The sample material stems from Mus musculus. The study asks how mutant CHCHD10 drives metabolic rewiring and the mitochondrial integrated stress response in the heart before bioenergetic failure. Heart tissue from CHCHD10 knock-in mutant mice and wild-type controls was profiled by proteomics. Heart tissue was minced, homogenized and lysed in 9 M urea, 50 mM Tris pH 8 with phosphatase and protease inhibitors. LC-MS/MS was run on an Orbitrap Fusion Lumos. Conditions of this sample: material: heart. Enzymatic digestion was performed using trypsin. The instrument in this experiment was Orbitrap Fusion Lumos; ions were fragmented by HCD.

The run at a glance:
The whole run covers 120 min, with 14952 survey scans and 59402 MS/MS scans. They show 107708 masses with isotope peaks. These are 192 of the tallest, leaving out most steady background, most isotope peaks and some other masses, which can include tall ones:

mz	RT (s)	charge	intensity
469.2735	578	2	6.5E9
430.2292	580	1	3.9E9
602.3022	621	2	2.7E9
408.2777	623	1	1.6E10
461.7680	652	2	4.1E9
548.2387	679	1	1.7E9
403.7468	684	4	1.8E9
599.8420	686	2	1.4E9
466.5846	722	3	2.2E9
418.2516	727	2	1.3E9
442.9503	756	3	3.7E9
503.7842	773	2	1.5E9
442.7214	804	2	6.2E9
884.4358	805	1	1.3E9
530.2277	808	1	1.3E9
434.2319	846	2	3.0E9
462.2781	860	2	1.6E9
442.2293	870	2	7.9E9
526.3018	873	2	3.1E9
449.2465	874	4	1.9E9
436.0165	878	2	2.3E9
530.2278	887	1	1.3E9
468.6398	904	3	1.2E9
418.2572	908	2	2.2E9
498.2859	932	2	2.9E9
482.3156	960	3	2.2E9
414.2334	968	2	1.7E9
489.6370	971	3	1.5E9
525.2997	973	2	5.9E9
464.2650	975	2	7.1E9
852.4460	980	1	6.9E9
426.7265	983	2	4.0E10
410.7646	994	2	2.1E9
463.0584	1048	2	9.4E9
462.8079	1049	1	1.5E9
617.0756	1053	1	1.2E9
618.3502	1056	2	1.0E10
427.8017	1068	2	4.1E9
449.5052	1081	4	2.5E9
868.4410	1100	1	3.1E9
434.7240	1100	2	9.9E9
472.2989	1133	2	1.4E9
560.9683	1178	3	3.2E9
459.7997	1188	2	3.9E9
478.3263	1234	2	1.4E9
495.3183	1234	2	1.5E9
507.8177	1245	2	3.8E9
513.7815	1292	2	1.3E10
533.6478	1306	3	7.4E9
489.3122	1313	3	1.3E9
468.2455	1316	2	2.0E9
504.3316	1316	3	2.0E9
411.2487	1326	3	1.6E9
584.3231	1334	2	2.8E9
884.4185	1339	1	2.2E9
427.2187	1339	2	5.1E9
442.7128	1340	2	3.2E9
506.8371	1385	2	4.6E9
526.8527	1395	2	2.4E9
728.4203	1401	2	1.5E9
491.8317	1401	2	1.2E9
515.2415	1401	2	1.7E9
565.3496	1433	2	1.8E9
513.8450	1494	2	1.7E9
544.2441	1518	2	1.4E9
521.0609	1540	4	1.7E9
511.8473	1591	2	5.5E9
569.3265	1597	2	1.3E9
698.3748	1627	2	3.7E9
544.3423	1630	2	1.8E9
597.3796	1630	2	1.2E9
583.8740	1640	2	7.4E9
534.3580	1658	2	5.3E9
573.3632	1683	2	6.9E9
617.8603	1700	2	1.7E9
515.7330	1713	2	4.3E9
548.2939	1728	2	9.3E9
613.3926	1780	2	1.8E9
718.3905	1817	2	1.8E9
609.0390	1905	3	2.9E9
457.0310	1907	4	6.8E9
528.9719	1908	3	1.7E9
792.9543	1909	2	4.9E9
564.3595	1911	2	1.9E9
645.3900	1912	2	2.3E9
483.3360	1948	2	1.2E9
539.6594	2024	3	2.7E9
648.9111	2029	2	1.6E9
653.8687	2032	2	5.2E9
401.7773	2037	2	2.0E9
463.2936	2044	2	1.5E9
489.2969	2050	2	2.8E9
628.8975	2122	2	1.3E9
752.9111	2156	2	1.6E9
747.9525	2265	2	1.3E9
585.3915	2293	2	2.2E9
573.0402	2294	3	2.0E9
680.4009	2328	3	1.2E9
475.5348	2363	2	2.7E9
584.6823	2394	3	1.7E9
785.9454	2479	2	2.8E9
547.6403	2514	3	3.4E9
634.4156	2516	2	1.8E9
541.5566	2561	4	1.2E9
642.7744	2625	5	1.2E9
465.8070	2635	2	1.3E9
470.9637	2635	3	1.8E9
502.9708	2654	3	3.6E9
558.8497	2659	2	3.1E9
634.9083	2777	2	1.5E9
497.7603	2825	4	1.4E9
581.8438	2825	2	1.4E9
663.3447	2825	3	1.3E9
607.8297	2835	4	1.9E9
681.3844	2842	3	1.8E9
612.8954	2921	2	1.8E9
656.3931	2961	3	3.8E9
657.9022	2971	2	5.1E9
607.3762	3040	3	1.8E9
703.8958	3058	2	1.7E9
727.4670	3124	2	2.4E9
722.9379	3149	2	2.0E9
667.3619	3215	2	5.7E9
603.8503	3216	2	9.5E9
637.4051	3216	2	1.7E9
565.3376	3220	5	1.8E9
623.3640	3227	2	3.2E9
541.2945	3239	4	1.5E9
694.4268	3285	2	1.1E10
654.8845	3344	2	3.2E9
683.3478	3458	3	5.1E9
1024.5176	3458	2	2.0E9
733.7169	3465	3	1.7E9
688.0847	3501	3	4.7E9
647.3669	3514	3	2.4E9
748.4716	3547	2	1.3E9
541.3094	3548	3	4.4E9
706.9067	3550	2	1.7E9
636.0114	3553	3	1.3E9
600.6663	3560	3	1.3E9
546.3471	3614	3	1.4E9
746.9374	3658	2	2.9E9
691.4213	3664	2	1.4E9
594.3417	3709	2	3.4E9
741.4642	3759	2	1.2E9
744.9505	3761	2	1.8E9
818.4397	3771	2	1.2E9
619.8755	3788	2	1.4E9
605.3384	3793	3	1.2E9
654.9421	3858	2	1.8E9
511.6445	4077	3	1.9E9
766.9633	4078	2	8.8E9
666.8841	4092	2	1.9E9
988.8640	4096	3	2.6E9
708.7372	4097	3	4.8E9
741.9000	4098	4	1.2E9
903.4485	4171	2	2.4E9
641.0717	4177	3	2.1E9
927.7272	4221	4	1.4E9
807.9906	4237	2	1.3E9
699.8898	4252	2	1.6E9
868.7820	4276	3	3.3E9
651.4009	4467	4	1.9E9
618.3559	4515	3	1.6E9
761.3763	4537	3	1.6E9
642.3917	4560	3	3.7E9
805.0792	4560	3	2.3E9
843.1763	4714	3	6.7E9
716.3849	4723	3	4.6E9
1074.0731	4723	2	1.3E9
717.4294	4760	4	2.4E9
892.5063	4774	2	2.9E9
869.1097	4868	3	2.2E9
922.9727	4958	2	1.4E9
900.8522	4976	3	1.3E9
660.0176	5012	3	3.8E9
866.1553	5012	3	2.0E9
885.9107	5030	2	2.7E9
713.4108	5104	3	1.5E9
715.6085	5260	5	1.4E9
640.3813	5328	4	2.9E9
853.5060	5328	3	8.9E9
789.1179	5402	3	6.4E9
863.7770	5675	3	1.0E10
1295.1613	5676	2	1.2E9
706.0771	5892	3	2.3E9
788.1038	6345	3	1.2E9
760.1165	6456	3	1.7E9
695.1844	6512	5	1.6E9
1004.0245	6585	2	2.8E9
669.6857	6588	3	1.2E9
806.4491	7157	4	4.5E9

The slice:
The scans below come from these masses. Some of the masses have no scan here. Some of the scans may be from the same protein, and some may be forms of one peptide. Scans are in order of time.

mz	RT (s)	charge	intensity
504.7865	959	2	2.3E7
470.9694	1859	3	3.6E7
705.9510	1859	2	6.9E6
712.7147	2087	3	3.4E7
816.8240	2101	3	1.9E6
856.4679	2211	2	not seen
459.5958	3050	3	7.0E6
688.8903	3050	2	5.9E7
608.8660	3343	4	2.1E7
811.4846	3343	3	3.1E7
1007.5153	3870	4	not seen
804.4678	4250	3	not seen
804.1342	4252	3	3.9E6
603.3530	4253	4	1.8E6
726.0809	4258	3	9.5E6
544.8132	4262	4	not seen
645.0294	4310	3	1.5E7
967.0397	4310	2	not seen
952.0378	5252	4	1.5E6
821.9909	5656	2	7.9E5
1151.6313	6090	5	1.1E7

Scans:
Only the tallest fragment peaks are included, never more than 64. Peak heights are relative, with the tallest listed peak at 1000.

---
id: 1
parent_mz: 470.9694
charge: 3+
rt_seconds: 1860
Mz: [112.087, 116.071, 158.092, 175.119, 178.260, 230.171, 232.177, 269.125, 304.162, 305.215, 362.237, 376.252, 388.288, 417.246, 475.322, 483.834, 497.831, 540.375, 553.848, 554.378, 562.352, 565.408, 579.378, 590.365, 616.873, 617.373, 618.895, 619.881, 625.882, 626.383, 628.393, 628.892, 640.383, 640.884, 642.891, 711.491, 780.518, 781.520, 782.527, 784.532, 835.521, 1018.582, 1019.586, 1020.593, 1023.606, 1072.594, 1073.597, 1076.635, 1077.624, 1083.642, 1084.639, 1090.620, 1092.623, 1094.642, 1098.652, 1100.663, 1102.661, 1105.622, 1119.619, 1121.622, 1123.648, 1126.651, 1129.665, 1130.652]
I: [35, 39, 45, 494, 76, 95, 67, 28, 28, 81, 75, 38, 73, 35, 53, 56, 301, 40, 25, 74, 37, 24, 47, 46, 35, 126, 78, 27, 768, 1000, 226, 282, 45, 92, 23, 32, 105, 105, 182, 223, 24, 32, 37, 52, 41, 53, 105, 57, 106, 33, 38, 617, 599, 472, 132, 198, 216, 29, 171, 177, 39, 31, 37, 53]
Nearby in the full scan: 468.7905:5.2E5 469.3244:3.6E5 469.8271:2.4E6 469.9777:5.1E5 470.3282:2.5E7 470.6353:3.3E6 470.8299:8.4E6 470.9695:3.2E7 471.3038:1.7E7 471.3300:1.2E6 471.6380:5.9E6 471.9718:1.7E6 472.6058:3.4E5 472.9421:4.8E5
First choice: (tmtpro)-GLSK(tmtpro)IER (fairly confident, 90%)
Peak identities: 175.119 is y1 | 497.831 is b4^2 | 305.215 is cleaved tag | 618.895 is b6^2 | 362.237 is b1 | 554.378 is b5^2 | 475.322 is b2 | 158.092 is y1-17 | 562.352 is b3 | 417.246 is y3 | 112.087 is immonium R-17 | 304.162 is y2

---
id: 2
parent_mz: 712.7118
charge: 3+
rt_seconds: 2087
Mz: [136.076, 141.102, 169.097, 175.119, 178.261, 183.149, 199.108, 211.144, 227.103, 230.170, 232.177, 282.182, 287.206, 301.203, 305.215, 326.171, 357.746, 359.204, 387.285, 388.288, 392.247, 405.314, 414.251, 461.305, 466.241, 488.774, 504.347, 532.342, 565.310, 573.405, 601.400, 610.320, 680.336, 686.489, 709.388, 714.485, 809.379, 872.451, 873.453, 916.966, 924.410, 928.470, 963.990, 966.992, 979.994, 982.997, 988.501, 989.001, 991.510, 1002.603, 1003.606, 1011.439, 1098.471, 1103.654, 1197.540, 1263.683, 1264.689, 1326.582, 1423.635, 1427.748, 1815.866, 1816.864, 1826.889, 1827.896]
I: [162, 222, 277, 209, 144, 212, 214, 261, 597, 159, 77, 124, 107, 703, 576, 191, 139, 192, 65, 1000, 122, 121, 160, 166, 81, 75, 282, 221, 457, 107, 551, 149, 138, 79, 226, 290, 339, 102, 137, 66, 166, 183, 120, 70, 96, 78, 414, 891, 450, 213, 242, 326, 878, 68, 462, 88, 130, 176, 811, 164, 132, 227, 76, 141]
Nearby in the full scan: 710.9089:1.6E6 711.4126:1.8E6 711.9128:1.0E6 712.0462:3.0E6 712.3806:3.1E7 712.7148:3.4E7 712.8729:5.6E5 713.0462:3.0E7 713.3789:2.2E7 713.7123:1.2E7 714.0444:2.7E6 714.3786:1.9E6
First choice: (tmtpro)-SMSVYC(cam)TPNK(tmtpro)PSR picked at isotope +1 (tentative, 60%)
Peak identities: 305.215 is cleaved tag | 1003.606 is y6 13C | 709.388 is b4 | 1002.603 is y6 | 175.119 is y1 | 359.204 is y3 | 136.076 is immonium Y | 610.320 is b3 | 873.453 is b5 13C | 1264.689 is y8 13C | 392.247 is b1 | 872.451 is b5 | 1263.683 is y8 | 1103.654 is y7

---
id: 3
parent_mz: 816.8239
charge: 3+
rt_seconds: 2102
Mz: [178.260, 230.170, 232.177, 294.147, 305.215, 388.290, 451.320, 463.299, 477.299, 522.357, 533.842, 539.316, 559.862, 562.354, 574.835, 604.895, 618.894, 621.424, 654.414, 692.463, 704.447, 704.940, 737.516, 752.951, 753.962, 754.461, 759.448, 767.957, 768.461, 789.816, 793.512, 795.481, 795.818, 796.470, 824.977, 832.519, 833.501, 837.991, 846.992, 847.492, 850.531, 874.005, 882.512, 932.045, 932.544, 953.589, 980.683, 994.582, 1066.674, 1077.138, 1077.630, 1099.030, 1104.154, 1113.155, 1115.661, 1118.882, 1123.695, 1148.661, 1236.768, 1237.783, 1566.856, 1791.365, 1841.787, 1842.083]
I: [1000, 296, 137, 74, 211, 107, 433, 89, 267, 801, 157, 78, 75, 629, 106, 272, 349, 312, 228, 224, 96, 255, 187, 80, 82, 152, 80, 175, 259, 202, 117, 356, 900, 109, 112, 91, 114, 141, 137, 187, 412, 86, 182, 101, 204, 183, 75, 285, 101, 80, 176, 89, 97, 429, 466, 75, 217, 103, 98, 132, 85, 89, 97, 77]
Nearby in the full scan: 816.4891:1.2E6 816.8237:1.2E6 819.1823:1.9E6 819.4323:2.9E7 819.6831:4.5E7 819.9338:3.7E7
First choice: (tmtpro)-K(tmtpro)SEIGIAM(ox)GSGTAVAK(tmtpro) (fairly confident, 90%)
Peak identities: 795.818 is p-64^3 13C | 522.357 is y2 | 562.354 is b5^2 | 451.320 is y1 | 850.531 is y6 | 795.481 is p-64^3 | 618.894 is b6^2 | 621.424 is y3 | 994.582 is y8 | 477.299 is b3^2 | 654.414 is b7^2 | 692.463 is y4 | 1123.695 is b5 | 305.215 is cleaved tag | 737.516 is b1 | 953.589 is b3 | 533.842 is b4^2 | 793.512 is y5 | 833.501 is y6-17 | 1148.661 is y10-64 | 1066.674 is b4 | 832.519 is y6-18

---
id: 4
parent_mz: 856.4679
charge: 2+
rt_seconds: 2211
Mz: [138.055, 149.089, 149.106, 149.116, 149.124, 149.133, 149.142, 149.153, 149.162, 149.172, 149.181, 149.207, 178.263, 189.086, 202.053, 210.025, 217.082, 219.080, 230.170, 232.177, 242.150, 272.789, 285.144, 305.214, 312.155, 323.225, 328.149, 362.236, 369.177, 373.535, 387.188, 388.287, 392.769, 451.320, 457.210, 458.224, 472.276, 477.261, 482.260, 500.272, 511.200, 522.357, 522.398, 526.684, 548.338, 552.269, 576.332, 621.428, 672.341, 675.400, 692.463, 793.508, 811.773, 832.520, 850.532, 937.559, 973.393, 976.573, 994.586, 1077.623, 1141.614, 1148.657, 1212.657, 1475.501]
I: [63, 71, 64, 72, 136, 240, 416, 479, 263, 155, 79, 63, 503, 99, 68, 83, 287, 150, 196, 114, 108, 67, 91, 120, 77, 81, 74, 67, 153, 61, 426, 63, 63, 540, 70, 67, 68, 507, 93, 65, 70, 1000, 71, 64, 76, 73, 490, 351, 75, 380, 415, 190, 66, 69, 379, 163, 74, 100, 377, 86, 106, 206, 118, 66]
Against scan 3, the neutral mass is about 736.53 Da lighter. Recurring here: scan 3's y1, y2, y3, y4, y5, y6 and y8.
First choice: SEIGIAM(ox)GSGTAVAK(tmtpro) (confident, 99%)
Peak identities: 522.357 is y2 | 451.320 is y1 | 387.188 is b4 | 692.463 is y4 | 850.532 is y6 | 994.586 is y8 | 621.428 is y3 | 217.082 is b2 | 1148.657 is y10-64 | 793.508 is y5 | 937.559 is y7 | 369.177 is b4-18 | 219.080 is AM(ox) internal | 305.214 is cleaved tag | 1212.657 is y10 | 242.150 is GIA internal | 1141.614 is y9 | 976.573 is y8-18 | 189.086 is a2 | 482.260 is b5-18 | 1077.623 is y9-64 | 312.155 is b3-18 | 832.520 is y6-18 | 472.276 is a5 | 500.272 is b5

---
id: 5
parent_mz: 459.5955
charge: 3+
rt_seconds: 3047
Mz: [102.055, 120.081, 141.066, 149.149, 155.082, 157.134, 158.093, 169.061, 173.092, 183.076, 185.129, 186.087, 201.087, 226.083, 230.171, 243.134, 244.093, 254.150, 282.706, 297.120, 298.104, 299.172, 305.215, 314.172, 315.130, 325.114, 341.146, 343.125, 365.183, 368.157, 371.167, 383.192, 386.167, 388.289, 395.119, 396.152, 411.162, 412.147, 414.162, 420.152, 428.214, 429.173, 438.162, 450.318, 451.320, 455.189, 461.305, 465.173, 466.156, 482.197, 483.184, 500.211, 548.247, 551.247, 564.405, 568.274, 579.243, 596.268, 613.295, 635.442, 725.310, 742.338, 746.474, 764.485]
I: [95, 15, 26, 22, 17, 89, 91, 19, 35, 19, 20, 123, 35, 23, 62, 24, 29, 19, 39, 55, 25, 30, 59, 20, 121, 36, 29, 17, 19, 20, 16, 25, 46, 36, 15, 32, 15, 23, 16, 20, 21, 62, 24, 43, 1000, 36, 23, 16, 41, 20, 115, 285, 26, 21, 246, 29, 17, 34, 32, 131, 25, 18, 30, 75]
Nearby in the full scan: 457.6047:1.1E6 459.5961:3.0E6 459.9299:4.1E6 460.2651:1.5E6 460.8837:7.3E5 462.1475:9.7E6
First choice: NAENAIEALK(tmtpro) (confident, 99%)
Peak identities: 451.320 is y1 | 500.211 is b5 | 564.405 is y2 | 635.442 is y3 | 186.087 is b2 | 315.130 is b3 | 483.184 is b5-17 | 102.055 is immonium E | 158.093 is a2 | 157.134 is AI-28 internal | 764.485 is y4 | 429.173 is b4 | 305.215 is cleaved tag | 297.120 is b3-18 | 386.167 is AENA internal | 282.706 is y2^2 | 173.092 is AE-28 internal | 201.087 is AE internal | 596.268 is b6-17 | 613.295 is b6 | 746.474 is y4-18 | 299.172 is NAI internal | 244.093 is EN internal | 725.310 is b7-17 | 298.104 is b3-17 | 243.134 is IE internal | 226.083 is EN-18 internal | 412.147 is b4-17 | 428.214 is ENAI internal | 314.172 is AIE internal | 482.197 is b5-18 | 185.129 is AI internal | 169.061 is b2-17 | 183.076 is AE-18 internal | 742.338 is b7 | 411.162 is b4-18

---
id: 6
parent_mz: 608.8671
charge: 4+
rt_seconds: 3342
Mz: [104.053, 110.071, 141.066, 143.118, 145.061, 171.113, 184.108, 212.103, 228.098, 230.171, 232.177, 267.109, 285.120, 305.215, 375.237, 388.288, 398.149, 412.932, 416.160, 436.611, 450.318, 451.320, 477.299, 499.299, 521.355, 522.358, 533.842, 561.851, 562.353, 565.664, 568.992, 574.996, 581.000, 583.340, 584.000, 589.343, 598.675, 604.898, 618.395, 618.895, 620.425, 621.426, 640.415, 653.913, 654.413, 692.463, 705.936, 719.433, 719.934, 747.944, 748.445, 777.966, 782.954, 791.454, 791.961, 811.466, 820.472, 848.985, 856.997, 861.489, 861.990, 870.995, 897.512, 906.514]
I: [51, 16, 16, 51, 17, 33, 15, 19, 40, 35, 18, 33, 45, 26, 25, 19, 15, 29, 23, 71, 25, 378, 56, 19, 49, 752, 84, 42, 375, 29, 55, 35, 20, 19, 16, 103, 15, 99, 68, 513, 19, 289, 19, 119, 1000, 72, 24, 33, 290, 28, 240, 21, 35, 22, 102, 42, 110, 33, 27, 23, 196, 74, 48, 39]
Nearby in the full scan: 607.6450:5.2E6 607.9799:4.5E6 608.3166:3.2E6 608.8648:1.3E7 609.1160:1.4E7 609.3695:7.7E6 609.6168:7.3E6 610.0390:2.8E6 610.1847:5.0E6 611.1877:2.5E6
Against scan 3, the neutral mass is about 16.01 Da lighter. Shared peaks include that scan's b4^2, b5^2, b6^2, b7^2, y1, y2, y3 and y4.
First choice: (tmtpro)-K(tmtpro)SEIGIAMGSGTAVAK(tmtpro) (confident, 99%)
Peak identities: 654.413 is b7^2 | 522.358 is y2 | 618.895 is b6^2 | 451.320 is y1 | 562.353 is b5^2 | 719.934 is b8^2 | 621.426 is y3 | 748.445 is b9^2 | 861.990 is b12-18^2 | 820.472 is b11^2 | 791.961 is b10^2 | 533.842 is b4^2 | 870.995 is b12^2 | 692.463 is y4 | 477.299 is b3^2 | 143.118 is IG-28 internal | 104.053 is immonium M | 897.512 is b13-18^2 | 811.466 is b11-18^2 | 906.514 is b13^2 | 782.954 is b10-18^2 | 171.113 is IG internal | 305.215 is cleaved tag | 145.061 is GS internal

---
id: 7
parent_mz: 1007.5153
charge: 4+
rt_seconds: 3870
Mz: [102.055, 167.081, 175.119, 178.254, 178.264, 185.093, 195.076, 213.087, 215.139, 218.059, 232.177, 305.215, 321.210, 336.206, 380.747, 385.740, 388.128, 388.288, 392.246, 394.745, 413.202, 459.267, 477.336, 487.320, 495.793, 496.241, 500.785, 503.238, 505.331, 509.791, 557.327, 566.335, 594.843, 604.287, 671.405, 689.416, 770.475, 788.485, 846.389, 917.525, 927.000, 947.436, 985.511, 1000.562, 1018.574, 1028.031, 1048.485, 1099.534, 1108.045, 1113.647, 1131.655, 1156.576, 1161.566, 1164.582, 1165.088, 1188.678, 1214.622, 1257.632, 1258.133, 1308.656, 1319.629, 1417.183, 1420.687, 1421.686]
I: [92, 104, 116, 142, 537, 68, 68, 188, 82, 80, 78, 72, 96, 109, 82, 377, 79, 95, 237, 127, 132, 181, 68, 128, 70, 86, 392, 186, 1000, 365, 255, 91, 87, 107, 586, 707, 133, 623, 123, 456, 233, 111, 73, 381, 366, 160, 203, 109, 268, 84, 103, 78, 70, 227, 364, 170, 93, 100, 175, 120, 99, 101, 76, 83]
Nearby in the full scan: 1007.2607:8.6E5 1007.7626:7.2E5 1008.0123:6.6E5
First choice: (tmtpro)-SLPSVETLGC(cam)TSVIC(cam)SDK(tmtpro)TGTLTTNQM(ox)SVC(cam)R (fairly confident, 90%)
Peak identities: 505.331 is b2 | 689.416 is b4 | 788.485 is b5 | 671.405 is b4-18 | 917.525 is b6 | 1000.562 is b7-18 | 1018.574 is b7 | 392.246 is b1 | 1048.485 is y9-64 | 503.238 is y4-18 | 1188.678 is b9 | 770.475 is b5-18 | 413.202 is PSVE internal | 487.320 is b2-18 | 846.389 is y7-64 | 175.119 is y1 | 947.436 is y8-64 | 604.287 is y10-18^2 | 167.081 is PS-18 internal | 1131.655 is b8 | 1319.629 is y12-64 | 102.055 is immonium E | 1113.647 is b8-18 | 1421.686 is y13-64 13C | 215.139 is TL internal | 218.059 is GC(cam) internal | 1420.687 is y13-64 | 305.215 is cleaved tag | 1161.566 is y10-64 | 477.336 is a2 | 185.093 is PS internal

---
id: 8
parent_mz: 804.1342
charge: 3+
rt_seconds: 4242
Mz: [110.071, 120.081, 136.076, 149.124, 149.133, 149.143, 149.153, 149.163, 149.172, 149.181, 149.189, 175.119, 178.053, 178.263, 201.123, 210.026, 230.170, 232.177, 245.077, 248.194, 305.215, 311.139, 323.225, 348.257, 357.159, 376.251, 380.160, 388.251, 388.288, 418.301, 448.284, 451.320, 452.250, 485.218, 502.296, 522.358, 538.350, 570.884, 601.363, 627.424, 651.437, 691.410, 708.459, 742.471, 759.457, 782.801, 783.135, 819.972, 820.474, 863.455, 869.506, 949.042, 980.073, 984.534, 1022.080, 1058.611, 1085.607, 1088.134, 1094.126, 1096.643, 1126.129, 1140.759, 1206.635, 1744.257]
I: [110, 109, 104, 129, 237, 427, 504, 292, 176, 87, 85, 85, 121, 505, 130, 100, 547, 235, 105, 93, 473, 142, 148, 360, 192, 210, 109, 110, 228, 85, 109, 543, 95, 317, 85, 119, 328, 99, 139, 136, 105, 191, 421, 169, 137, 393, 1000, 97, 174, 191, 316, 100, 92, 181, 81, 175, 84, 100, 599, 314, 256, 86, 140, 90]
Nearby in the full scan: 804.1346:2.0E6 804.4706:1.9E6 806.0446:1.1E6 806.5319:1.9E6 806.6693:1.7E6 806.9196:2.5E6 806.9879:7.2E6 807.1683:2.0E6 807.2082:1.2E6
First choice: (tmtpro)-M(ox)NVFDTELK(tmtpro)GLSK(tmtpro) (confident, 99%)
Peak identities: 783.135 is p-64^3 13C | 451.320 is y1 | 305.215 is cleaved tag | 708.459 is y4 | 782.801 is p-64^3 | 538.350 is y2 | 863.455 is b5-64 | 742.471 is y8^2 | 1206.635 is b8-64 | 601.363 is b3-64 | 627.424 is y6^2 | 120.081 is immonium F | 651.437 is y3 | 570.884 is y5^2 | 452.250 is b1 | 980.073 is y12^2 | 1140.759 is y5 | 502.296 is b2-64

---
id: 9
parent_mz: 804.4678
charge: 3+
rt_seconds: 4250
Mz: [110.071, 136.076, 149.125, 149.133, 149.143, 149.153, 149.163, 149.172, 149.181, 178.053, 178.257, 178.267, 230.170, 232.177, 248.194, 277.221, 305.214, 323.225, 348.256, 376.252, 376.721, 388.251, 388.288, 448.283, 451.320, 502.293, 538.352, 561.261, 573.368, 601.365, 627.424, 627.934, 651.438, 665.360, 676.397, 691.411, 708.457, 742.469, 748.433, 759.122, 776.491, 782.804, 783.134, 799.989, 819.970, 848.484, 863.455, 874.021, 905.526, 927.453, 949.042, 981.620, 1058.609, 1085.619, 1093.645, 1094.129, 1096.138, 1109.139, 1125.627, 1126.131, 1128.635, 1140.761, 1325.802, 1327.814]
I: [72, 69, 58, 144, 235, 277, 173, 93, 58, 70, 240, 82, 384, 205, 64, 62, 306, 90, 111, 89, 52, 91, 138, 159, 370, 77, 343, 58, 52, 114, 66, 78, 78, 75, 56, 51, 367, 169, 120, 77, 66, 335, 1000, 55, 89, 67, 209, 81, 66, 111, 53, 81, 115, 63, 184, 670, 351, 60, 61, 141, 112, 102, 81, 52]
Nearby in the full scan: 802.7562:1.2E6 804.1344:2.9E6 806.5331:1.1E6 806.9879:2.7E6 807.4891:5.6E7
First choice: (tmtpro)-M(ox)NVFDTELK(tmtpro)GLSK(tmtpro) picked at isotope +1 (confident, 99%)
Peak identities: 783.134 is p-64^3 13C | 451.320 is y1 | 708.457 is y4 | 538.352 is y2 | 782.804 is p-64^3 | 305.214 is cleaved tag | 863.455 is b5-64 | 742.469 is y8^2 | 748.433 is b4-64 | 601.365 is b3-64 | 927.453 is b5 | 1140.761 is y5 | 651.438 is y3 | 502.293 is b2-64 | 665.360 is b3 | 627.424 is y6^2 | 799.989 is y9^2

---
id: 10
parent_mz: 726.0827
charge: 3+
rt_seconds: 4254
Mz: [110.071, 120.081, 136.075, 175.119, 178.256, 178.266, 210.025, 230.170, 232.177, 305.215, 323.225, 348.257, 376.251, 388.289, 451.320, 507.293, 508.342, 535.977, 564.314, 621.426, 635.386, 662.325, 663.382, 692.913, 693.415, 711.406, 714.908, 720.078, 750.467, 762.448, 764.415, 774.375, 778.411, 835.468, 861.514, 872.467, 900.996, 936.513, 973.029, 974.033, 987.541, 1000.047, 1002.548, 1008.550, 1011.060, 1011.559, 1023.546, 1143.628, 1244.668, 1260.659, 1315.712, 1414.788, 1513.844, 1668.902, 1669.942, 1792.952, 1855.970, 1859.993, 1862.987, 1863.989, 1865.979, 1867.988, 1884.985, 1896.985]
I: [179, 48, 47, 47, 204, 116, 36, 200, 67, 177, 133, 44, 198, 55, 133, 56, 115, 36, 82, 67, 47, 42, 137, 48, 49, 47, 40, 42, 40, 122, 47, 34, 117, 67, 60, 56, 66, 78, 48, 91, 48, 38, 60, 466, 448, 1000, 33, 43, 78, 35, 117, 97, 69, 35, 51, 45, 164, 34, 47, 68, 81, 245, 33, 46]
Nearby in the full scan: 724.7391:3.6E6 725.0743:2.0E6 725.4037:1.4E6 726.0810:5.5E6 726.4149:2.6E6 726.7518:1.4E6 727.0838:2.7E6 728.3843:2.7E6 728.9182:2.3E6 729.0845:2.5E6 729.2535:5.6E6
First choice: (tmtpro)-AMGVVVATGVNTEIGK(tmtpro), carrying a sodium ion in place of a proton (+21.982 Da) at an undetermined site (fairly confident, 90%)
Peak identities: 376.251 is b1 | 305.215 is cleaved tag | 663.382 is b4 | 451.320 is y1 | 762.448 is b5 | 1315.712 is y10 | 508.342 is y2 | 1414.788 is y11 | 564.314 is b3 | 1244.668 is y9 | 1513.844 is y12 | 835.468 is y14^2 | 621.426 is y3 | 900.996 is y15^2 | 861.514 is b6 | 507.293 is b2 | 1669.942 is y14 | 987.541 is y6 | 635.386 is a4 | 348.257 is a1 | 1143.628 is y8 | 720.078 is p-18^3 | 1668.902 is b14

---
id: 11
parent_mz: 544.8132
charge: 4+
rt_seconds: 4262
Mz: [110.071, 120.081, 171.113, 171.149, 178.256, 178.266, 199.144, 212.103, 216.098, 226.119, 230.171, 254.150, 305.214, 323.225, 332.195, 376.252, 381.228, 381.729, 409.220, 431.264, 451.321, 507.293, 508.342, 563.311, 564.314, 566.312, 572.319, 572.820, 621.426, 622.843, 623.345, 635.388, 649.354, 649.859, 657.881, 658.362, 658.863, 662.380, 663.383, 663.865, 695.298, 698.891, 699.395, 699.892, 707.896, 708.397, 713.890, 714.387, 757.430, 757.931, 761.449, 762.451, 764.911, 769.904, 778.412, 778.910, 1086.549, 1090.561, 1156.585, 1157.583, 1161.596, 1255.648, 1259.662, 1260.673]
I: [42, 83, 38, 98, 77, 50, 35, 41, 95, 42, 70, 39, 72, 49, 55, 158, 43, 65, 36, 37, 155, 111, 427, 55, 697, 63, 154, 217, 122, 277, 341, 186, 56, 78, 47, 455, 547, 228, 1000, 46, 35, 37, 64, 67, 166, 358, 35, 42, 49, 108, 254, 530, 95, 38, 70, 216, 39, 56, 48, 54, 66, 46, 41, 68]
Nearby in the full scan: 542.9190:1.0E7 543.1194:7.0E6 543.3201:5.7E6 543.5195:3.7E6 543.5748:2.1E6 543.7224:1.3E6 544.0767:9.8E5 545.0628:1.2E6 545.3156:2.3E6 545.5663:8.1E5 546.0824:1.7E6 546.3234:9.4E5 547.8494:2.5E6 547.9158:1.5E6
Same neutral mass as scan 10, at another charge and at about the same time. Recurring here: scan 10's b1, b2, b3, b4, b5, y1, y2 and y3.
First choice: (tmtpro)-AMGVVVATGVNTEIGK(tmtpro) with a sodium ion in place of a proton (+21.982 Da); the site is not settled (fairly confident, 90%)
Peak identities: 663.383 is b4 | 564.314 is b3 | 658.863 is y10^2 13C | 762.451 is b5 | 658.362 is y10^2 | 508.342 is y2 | 623.345 is y9^2 13C | 622.843 is y9^2 | 572.820 is y8^2 13C | 635.388 is a4 | 707.896 is y11^2 | 376.252 is b1 | 451.321 is y1 | 572.319 is y8^2 | 621.426 is y3 | 507.293 is b2 | 171.149 is VV-28 internal | 216.098 is NT internal | 649.859 is y10-18^2 13C | 305.214 is cleaved tag | 649.354 is y10-18^2 | 563.311 is y8-18^2 | 757.430 is y12^2 | 171.113 is VA internal | 698.891 is y11-18^2 | 199.144 is VV internal

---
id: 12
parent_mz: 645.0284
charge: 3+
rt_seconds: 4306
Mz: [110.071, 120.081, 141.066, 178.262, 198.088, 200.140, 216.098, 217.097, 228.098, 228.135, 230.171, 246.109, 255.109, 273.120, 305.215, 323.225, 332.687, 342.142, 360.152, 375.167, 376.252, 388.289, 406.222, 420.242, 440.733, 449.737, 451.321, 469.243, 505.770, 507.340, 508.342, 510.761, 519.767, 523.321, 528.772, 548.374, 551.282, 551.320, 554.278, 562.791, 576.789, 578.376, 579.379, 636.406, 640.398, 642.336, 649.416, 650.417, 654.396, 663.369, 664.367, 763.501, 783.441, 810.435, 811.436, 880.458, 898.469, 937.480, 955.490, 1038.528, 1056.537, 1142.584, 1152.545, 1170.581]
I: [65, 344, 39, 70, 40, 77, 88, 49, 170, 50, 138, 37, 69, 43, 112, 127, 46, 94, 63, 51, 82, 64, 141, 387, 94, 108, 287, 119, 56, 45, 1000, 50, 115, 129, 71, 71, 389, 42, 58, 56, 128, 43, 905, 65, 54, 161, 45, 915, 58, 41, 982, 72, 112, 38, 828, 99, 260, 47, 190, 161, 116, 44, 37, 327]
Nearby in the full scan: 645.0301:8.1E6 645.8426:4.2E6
First choice: (tmtpro)-N(deam)MLFSGTNIAAGK(tmtpro) (confident, 99%)
Peak identities: 508.342 is y2 | 664.367 is b3 | 650.417 is y4 | 579.379 is y3 | 811.436 is b4 | 551.282 is b2 | 420.242 is b1 | 120.081 is immonium F | 1170.581 is b8 | 451.321 is y1 | 898.469 is b5 | 955.490 is b6 | 228.098 is SGT-18 internal | 1038.528 is b7-18 | 1056.537 is b7 | 783.441 is a4 | 305.215 is cleaved tag | 880.458 is b5-18 | 216.098 is TN internal | 200.140 is NI-28 internal | 763.501 is y5 | 255.109 is GTN-18 internal | 360.152 is SGTN internal | 228.135 is NI internal | 937.480 is b6-18 | 1142.584 is a8 | 273.120 is GTN internal | 198.088 is TN-18 internal | 246.109 is SGT internal

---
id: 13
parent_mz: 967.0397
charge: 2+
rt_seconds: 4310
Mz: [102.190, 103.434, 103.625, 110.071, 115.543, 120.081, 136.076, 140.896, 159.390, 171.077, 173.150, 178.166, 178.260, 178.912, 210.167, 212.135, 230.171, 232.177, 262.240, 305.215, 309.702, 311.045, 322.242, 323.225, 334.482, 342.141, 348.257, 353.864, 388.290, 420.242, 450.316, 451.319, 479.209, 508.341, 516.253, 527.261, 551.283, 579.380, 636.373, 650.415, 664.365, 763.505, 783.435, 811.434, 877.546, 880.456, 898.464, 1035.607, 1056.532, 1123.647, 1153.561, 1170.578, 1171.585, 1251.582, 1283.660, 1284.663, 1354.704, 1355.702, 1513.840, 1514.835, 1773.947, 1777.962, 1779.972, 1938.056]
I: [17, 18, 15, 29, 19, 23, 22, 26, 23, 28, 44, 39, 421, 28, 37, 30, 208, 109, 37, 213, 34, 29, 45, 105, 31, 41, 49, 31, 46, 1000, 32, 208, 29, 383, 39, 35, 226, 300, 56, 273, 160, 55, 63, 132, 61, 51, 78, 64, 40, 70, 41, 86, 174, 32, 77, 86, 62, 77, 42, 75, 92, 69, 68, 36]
The same neutral mass as scan 12, at another charge and at about the same time. Recurring here: that scan's b5, b7, b8, y1, y2, y3, y4 and y5.
First choice: (tmtpro)-N(deam)MLFSGTNIAAGK(tmtpro) (confident, 99%)
Peak identities: 420.242 is b1 | 508.341 is y2 | 579.380 is y3 | 650.415 is y4 | 551.283 is b2 | 305.215 is cleaved tag | 451.319 is y1 | 664.365 is b3 | 811.434 is b4 | 1170.578 is b8 | 1284.663 is b9 13C | 898.464 is b5 | 1283.660 is b9 | 1355.702 is b10 13C | 1514.835 is y12 13C | 1035.607 is y8 | 783.435 is a4 | 1354.704 is b10 | 877.546 is y6 | 636.373 is a3 | 763.505 is y5 | 880.456 is b5-18 | 1513.840 is y12 | 1153.561 is b8-17 | 1056.532 is b7 | 120.081 is immonium F

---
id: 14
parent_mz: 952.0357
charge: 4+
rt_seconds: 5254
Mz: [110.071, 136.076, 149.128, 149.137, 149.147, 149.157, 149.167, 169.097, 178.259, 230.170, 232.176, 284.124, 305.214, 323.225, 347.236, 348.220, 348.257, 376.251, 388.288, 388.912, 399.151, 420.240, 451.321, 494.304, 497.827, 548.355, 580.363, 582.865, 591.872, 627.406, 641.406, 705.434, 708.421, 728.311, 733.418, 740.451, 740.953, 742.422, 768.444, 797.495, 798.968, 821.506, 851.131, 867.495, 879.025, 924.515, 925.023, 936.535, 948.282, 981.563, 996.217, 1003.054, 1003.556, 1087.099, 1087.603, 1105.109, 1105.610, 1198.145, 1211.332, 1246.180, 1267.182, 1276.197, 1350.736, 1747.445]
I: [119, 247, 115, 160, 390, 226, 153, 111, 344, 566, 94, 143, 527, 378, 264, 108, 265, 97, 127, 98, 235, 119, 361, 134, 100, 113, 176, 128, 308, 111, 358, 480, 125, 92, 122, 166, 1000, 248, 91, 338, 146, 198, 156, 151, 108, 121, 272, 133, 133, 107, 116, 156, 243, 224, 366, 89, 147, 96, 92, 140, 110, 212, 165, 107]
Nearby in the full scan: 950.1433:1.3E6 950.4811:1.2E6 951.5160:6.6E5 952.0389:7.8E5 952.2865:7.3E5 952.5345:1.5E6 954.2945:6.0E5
First choice: none found

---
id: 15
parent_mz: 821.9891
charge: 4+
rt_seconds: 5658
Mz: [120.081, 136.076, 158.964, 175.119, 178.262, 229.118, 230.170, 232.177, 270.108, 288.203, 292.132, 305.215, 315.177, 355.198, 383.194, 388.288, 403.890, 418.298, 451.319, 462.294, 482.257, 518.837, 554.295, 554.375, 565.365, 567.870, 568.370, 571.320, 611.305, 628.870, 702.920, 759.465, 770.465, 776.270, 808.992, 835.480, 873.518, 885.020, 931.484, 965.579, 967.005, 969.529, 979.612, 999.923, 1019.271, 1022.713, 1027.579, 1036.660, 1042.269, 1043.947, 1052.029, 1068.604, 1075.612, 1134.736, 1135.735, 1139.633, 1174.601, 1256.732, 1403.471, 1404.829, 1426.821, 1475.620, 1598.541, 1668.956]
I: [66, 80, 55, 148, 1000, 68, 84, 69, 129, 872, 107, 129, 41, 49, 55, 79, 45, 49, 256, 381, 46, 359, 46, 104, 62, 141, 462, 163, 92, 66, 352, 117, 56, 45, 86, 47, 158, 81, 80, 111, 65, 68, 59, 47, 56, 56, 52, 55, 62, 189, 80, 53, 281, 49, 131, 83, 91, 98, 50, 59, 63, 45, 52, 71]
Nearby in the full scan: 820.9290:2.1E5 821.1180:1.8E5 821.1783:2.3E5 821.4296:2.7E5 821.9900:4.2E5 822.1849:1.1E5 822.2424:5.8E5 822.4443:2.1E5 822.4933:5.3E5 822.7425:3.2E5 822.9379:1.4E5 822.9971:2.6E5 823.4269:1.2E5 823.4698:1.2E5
First choice: (tmtpro)-AK(tmtpro)DIVPGDIVEIAVGD(-h2o)K(tmtpro)VPADIR (fairly confident, 85%)
Peak identities: 288.203 is y2 | 568.370 is b5^2 | 462.294 is b3^2 | 518.837 is b4^2 | 702.920 is b8^2 | 1075.612 is y18^2 | 571.320 is y5 | 873.518 is b11^2 | 175.119 is y1 | 1135.735 is b5 | 305.215 is cleaved tag | 270.108 is PGD internal | 759.465 is b9^2 | 965.579 is b13^2 | 1256.732 is y9 | 611.305 is PGDIVE internal | 808.992 is b10^2 | 1668.956 is y13 | 229.118 is DI internal | 628.870 is y9^2 | 1426.821 is y11 | 1404.829 is b8 | 770.465 is y12^2 | 1036.660 is b4 | 383.194 is PGDI internal | 999.923 is b21^3 | 554.295 is y5-17 | 482.257 is PGDIV internal

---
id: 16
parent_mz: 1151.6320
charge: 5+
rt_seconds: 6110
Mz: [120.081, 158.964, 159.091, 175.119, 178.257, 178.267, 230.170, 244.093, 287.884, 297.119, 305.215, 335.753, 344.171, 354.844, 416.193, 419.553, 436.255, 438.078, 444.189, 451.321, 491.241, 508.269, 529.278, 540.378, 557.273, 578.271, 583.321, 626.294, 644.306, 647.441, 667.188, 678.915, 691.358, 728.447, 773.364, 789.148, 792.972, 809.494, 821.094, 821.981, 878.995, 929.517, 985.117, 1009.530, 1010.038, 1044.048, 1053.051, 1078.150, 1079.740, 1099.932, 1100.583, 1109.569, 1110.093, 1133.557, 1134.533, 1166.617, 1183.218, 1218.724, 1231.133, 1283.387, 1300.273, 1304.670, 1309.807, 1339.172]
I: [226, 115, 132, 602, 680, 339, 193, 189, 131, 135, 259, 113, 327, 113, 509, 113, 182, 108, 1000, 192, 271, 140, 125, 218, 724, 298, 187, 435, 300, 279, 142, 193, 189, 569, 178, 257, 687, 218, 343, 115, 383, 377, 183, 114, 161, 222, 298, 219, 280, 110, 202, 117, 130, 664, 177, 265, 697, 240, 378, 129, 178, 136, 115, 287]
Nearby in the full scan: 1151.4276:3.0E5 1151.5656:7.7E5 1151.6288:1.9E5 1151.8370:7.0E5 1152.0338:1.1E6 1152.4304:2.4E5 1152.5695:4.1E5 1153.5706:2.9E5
First choice: (tmtpro)-MFILDK(tmtpro)VEGDTC(cam)SLNEFSITGSTYAPIGEVQK(tmtpro)DDK(tmtpro)PVK(tmtpro) picked at isotope +1 (confident, 99%)
Peak identities: 1183.218 is y13^2 | 792.972 is b8^2 | 728.447 is b7^2 | 878.995 is b10^2 | 1231.133 is b16^2 | 929.517 is b11^2 | 1053.051 is b13^2 | 1339.172 is b18-18^2 | 1079.740 is y4 | 647.441 is y3 | 1166.617 is b15^2 | 305.215 is cleaved tag | 789.148 is y13^3 | 1218.724 is y14^2 | 120.081 is immonium F | 1044.048 is b13-18^2 | 1078.150 is y11^2 | 809.494 is b4 | 540.378 is y4^2 | 1100.583 is b14-18^2 | 678.915 is b6^2 | 451.321 is y1 | 244.093 is NE internal | 583.321 is b2 | 985.117 is y9^2 | 436.255 is b1 | 1300.273 is y15^2 | 1010.038 is b12^2 13C | 1304.670 is b17^2 | 1309.807 is y6 | 1009.530 is b12^2

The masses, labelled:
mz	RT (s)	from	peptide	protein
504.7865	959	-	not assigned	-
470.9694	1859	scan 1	(tmtpro)-GLSK(tmtpro)IER	Atp2a2
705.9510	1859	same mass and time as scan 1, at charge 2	(tmtpro)-GLSK(tmtpro)IER	Atp2a2
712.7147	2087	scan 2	(tmtpro)-SMSVYC(cam)TPNK(tmtpro)PSR picked at isotope +1 (uncertain)	Atp2a2, if the peptide is right
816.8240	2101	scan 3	(tmtpro)-K(tmtpro)SEIGIAM(ox)GSGTAVAK(tmtpro)	Atp2a2
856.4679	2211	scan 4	SEIGIAM(ox)GSGTAVAK(tmtpro)	Atp2a2
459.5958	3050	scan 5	NAENAIEALK(tmtpro)	Atp2a2 (or a close relative)
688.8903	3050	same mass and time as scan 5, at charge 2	NAENAIEALK(tmtpro)	Atp2a2 (or a close relative)
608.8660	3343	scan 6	(tmtpro)-K(tmtpro)SEIGIAMGSGTAVAK(tmtpro)	Atp2a2
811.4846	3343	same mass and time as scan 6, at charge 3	(tmtpro)-K(tmtpro)SEIGIAMGSGTAVAK(tmtpro)	Atp2a2
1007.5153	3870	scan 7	(tmtpro)-SLPSVETLGC(cam)TSVIC(cam)SDK(tmtpro)TGTLTTNQM(ox)SVC(cam)R	Atp2a2 (or a close relative)
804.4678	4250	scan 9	(tmtpro)-M(ox)NVFDTELK(tmtpro)GLSK(tmtpro) picked at isotope +1	Atp2a2
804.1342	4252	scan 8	(tmtpro)-M(ox)NVFDTELK(tmtpro)GLSK(tmtpro)	Atp2a2
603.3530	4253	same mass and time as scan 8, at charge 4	(tmtpro)-M(ox)NVFDTELK(tmtpro)GLSK(tmtpro)	Atp2a2
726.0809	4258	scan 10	(tmtpro)-AMGVVVATGVNTEIGK(tmtpro) with a sodium ion in place of a proton (+21.982 Da) (unlocalised)	Atp2a2
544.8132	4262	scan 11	(tmtpro)-AMGVVVATGVNTEIGK(tmtpro), carrying a sodium ion in place of a proton (+21.982 Da) at an undetermined site	Atp2a2
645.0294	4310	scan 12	(tmtpro)-N(deam)MLFSGTNIAAGK(tmtpro)	Atp2a2 (or a close relative)
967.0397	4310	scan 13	(tmtpro)-N(deam)MLFSGTNIAAGK(tmtpro)	Atp2a2 (or a close relative)
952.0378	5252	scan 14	not assigned	-
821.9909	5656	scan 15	(tmtpro)-AK(tmtpro)DIVPGDIVEIAVGD(-h2o)K(tmtpro)VPADIR	Atp2a2
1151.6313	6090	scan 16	(tmtpro)-MFILDK(tmtpro)VEGDTC(cam)SLNEFSITGSTYAPIGEVQK(tmtpro)DDK(tmtpro)PVK(tmtpro) picked at isotope +1	Atp2a2

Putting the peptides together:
- Scans 1, 3, 4, 5, 6, 7, 8, 9, 10, 11, 12, 13, 15 and 16: 10 peptides of Sarcoplasmic/endoplasmic reticulum calcium ATPase 2 (Atp2a2, O55143). These scans cover residues 111-120, 142-164, 206-234, 335-403, 452-467 and 712-727 of its 1044 residues. 3 of the peptides could also come from a close relative. Scan 2 may belong here too.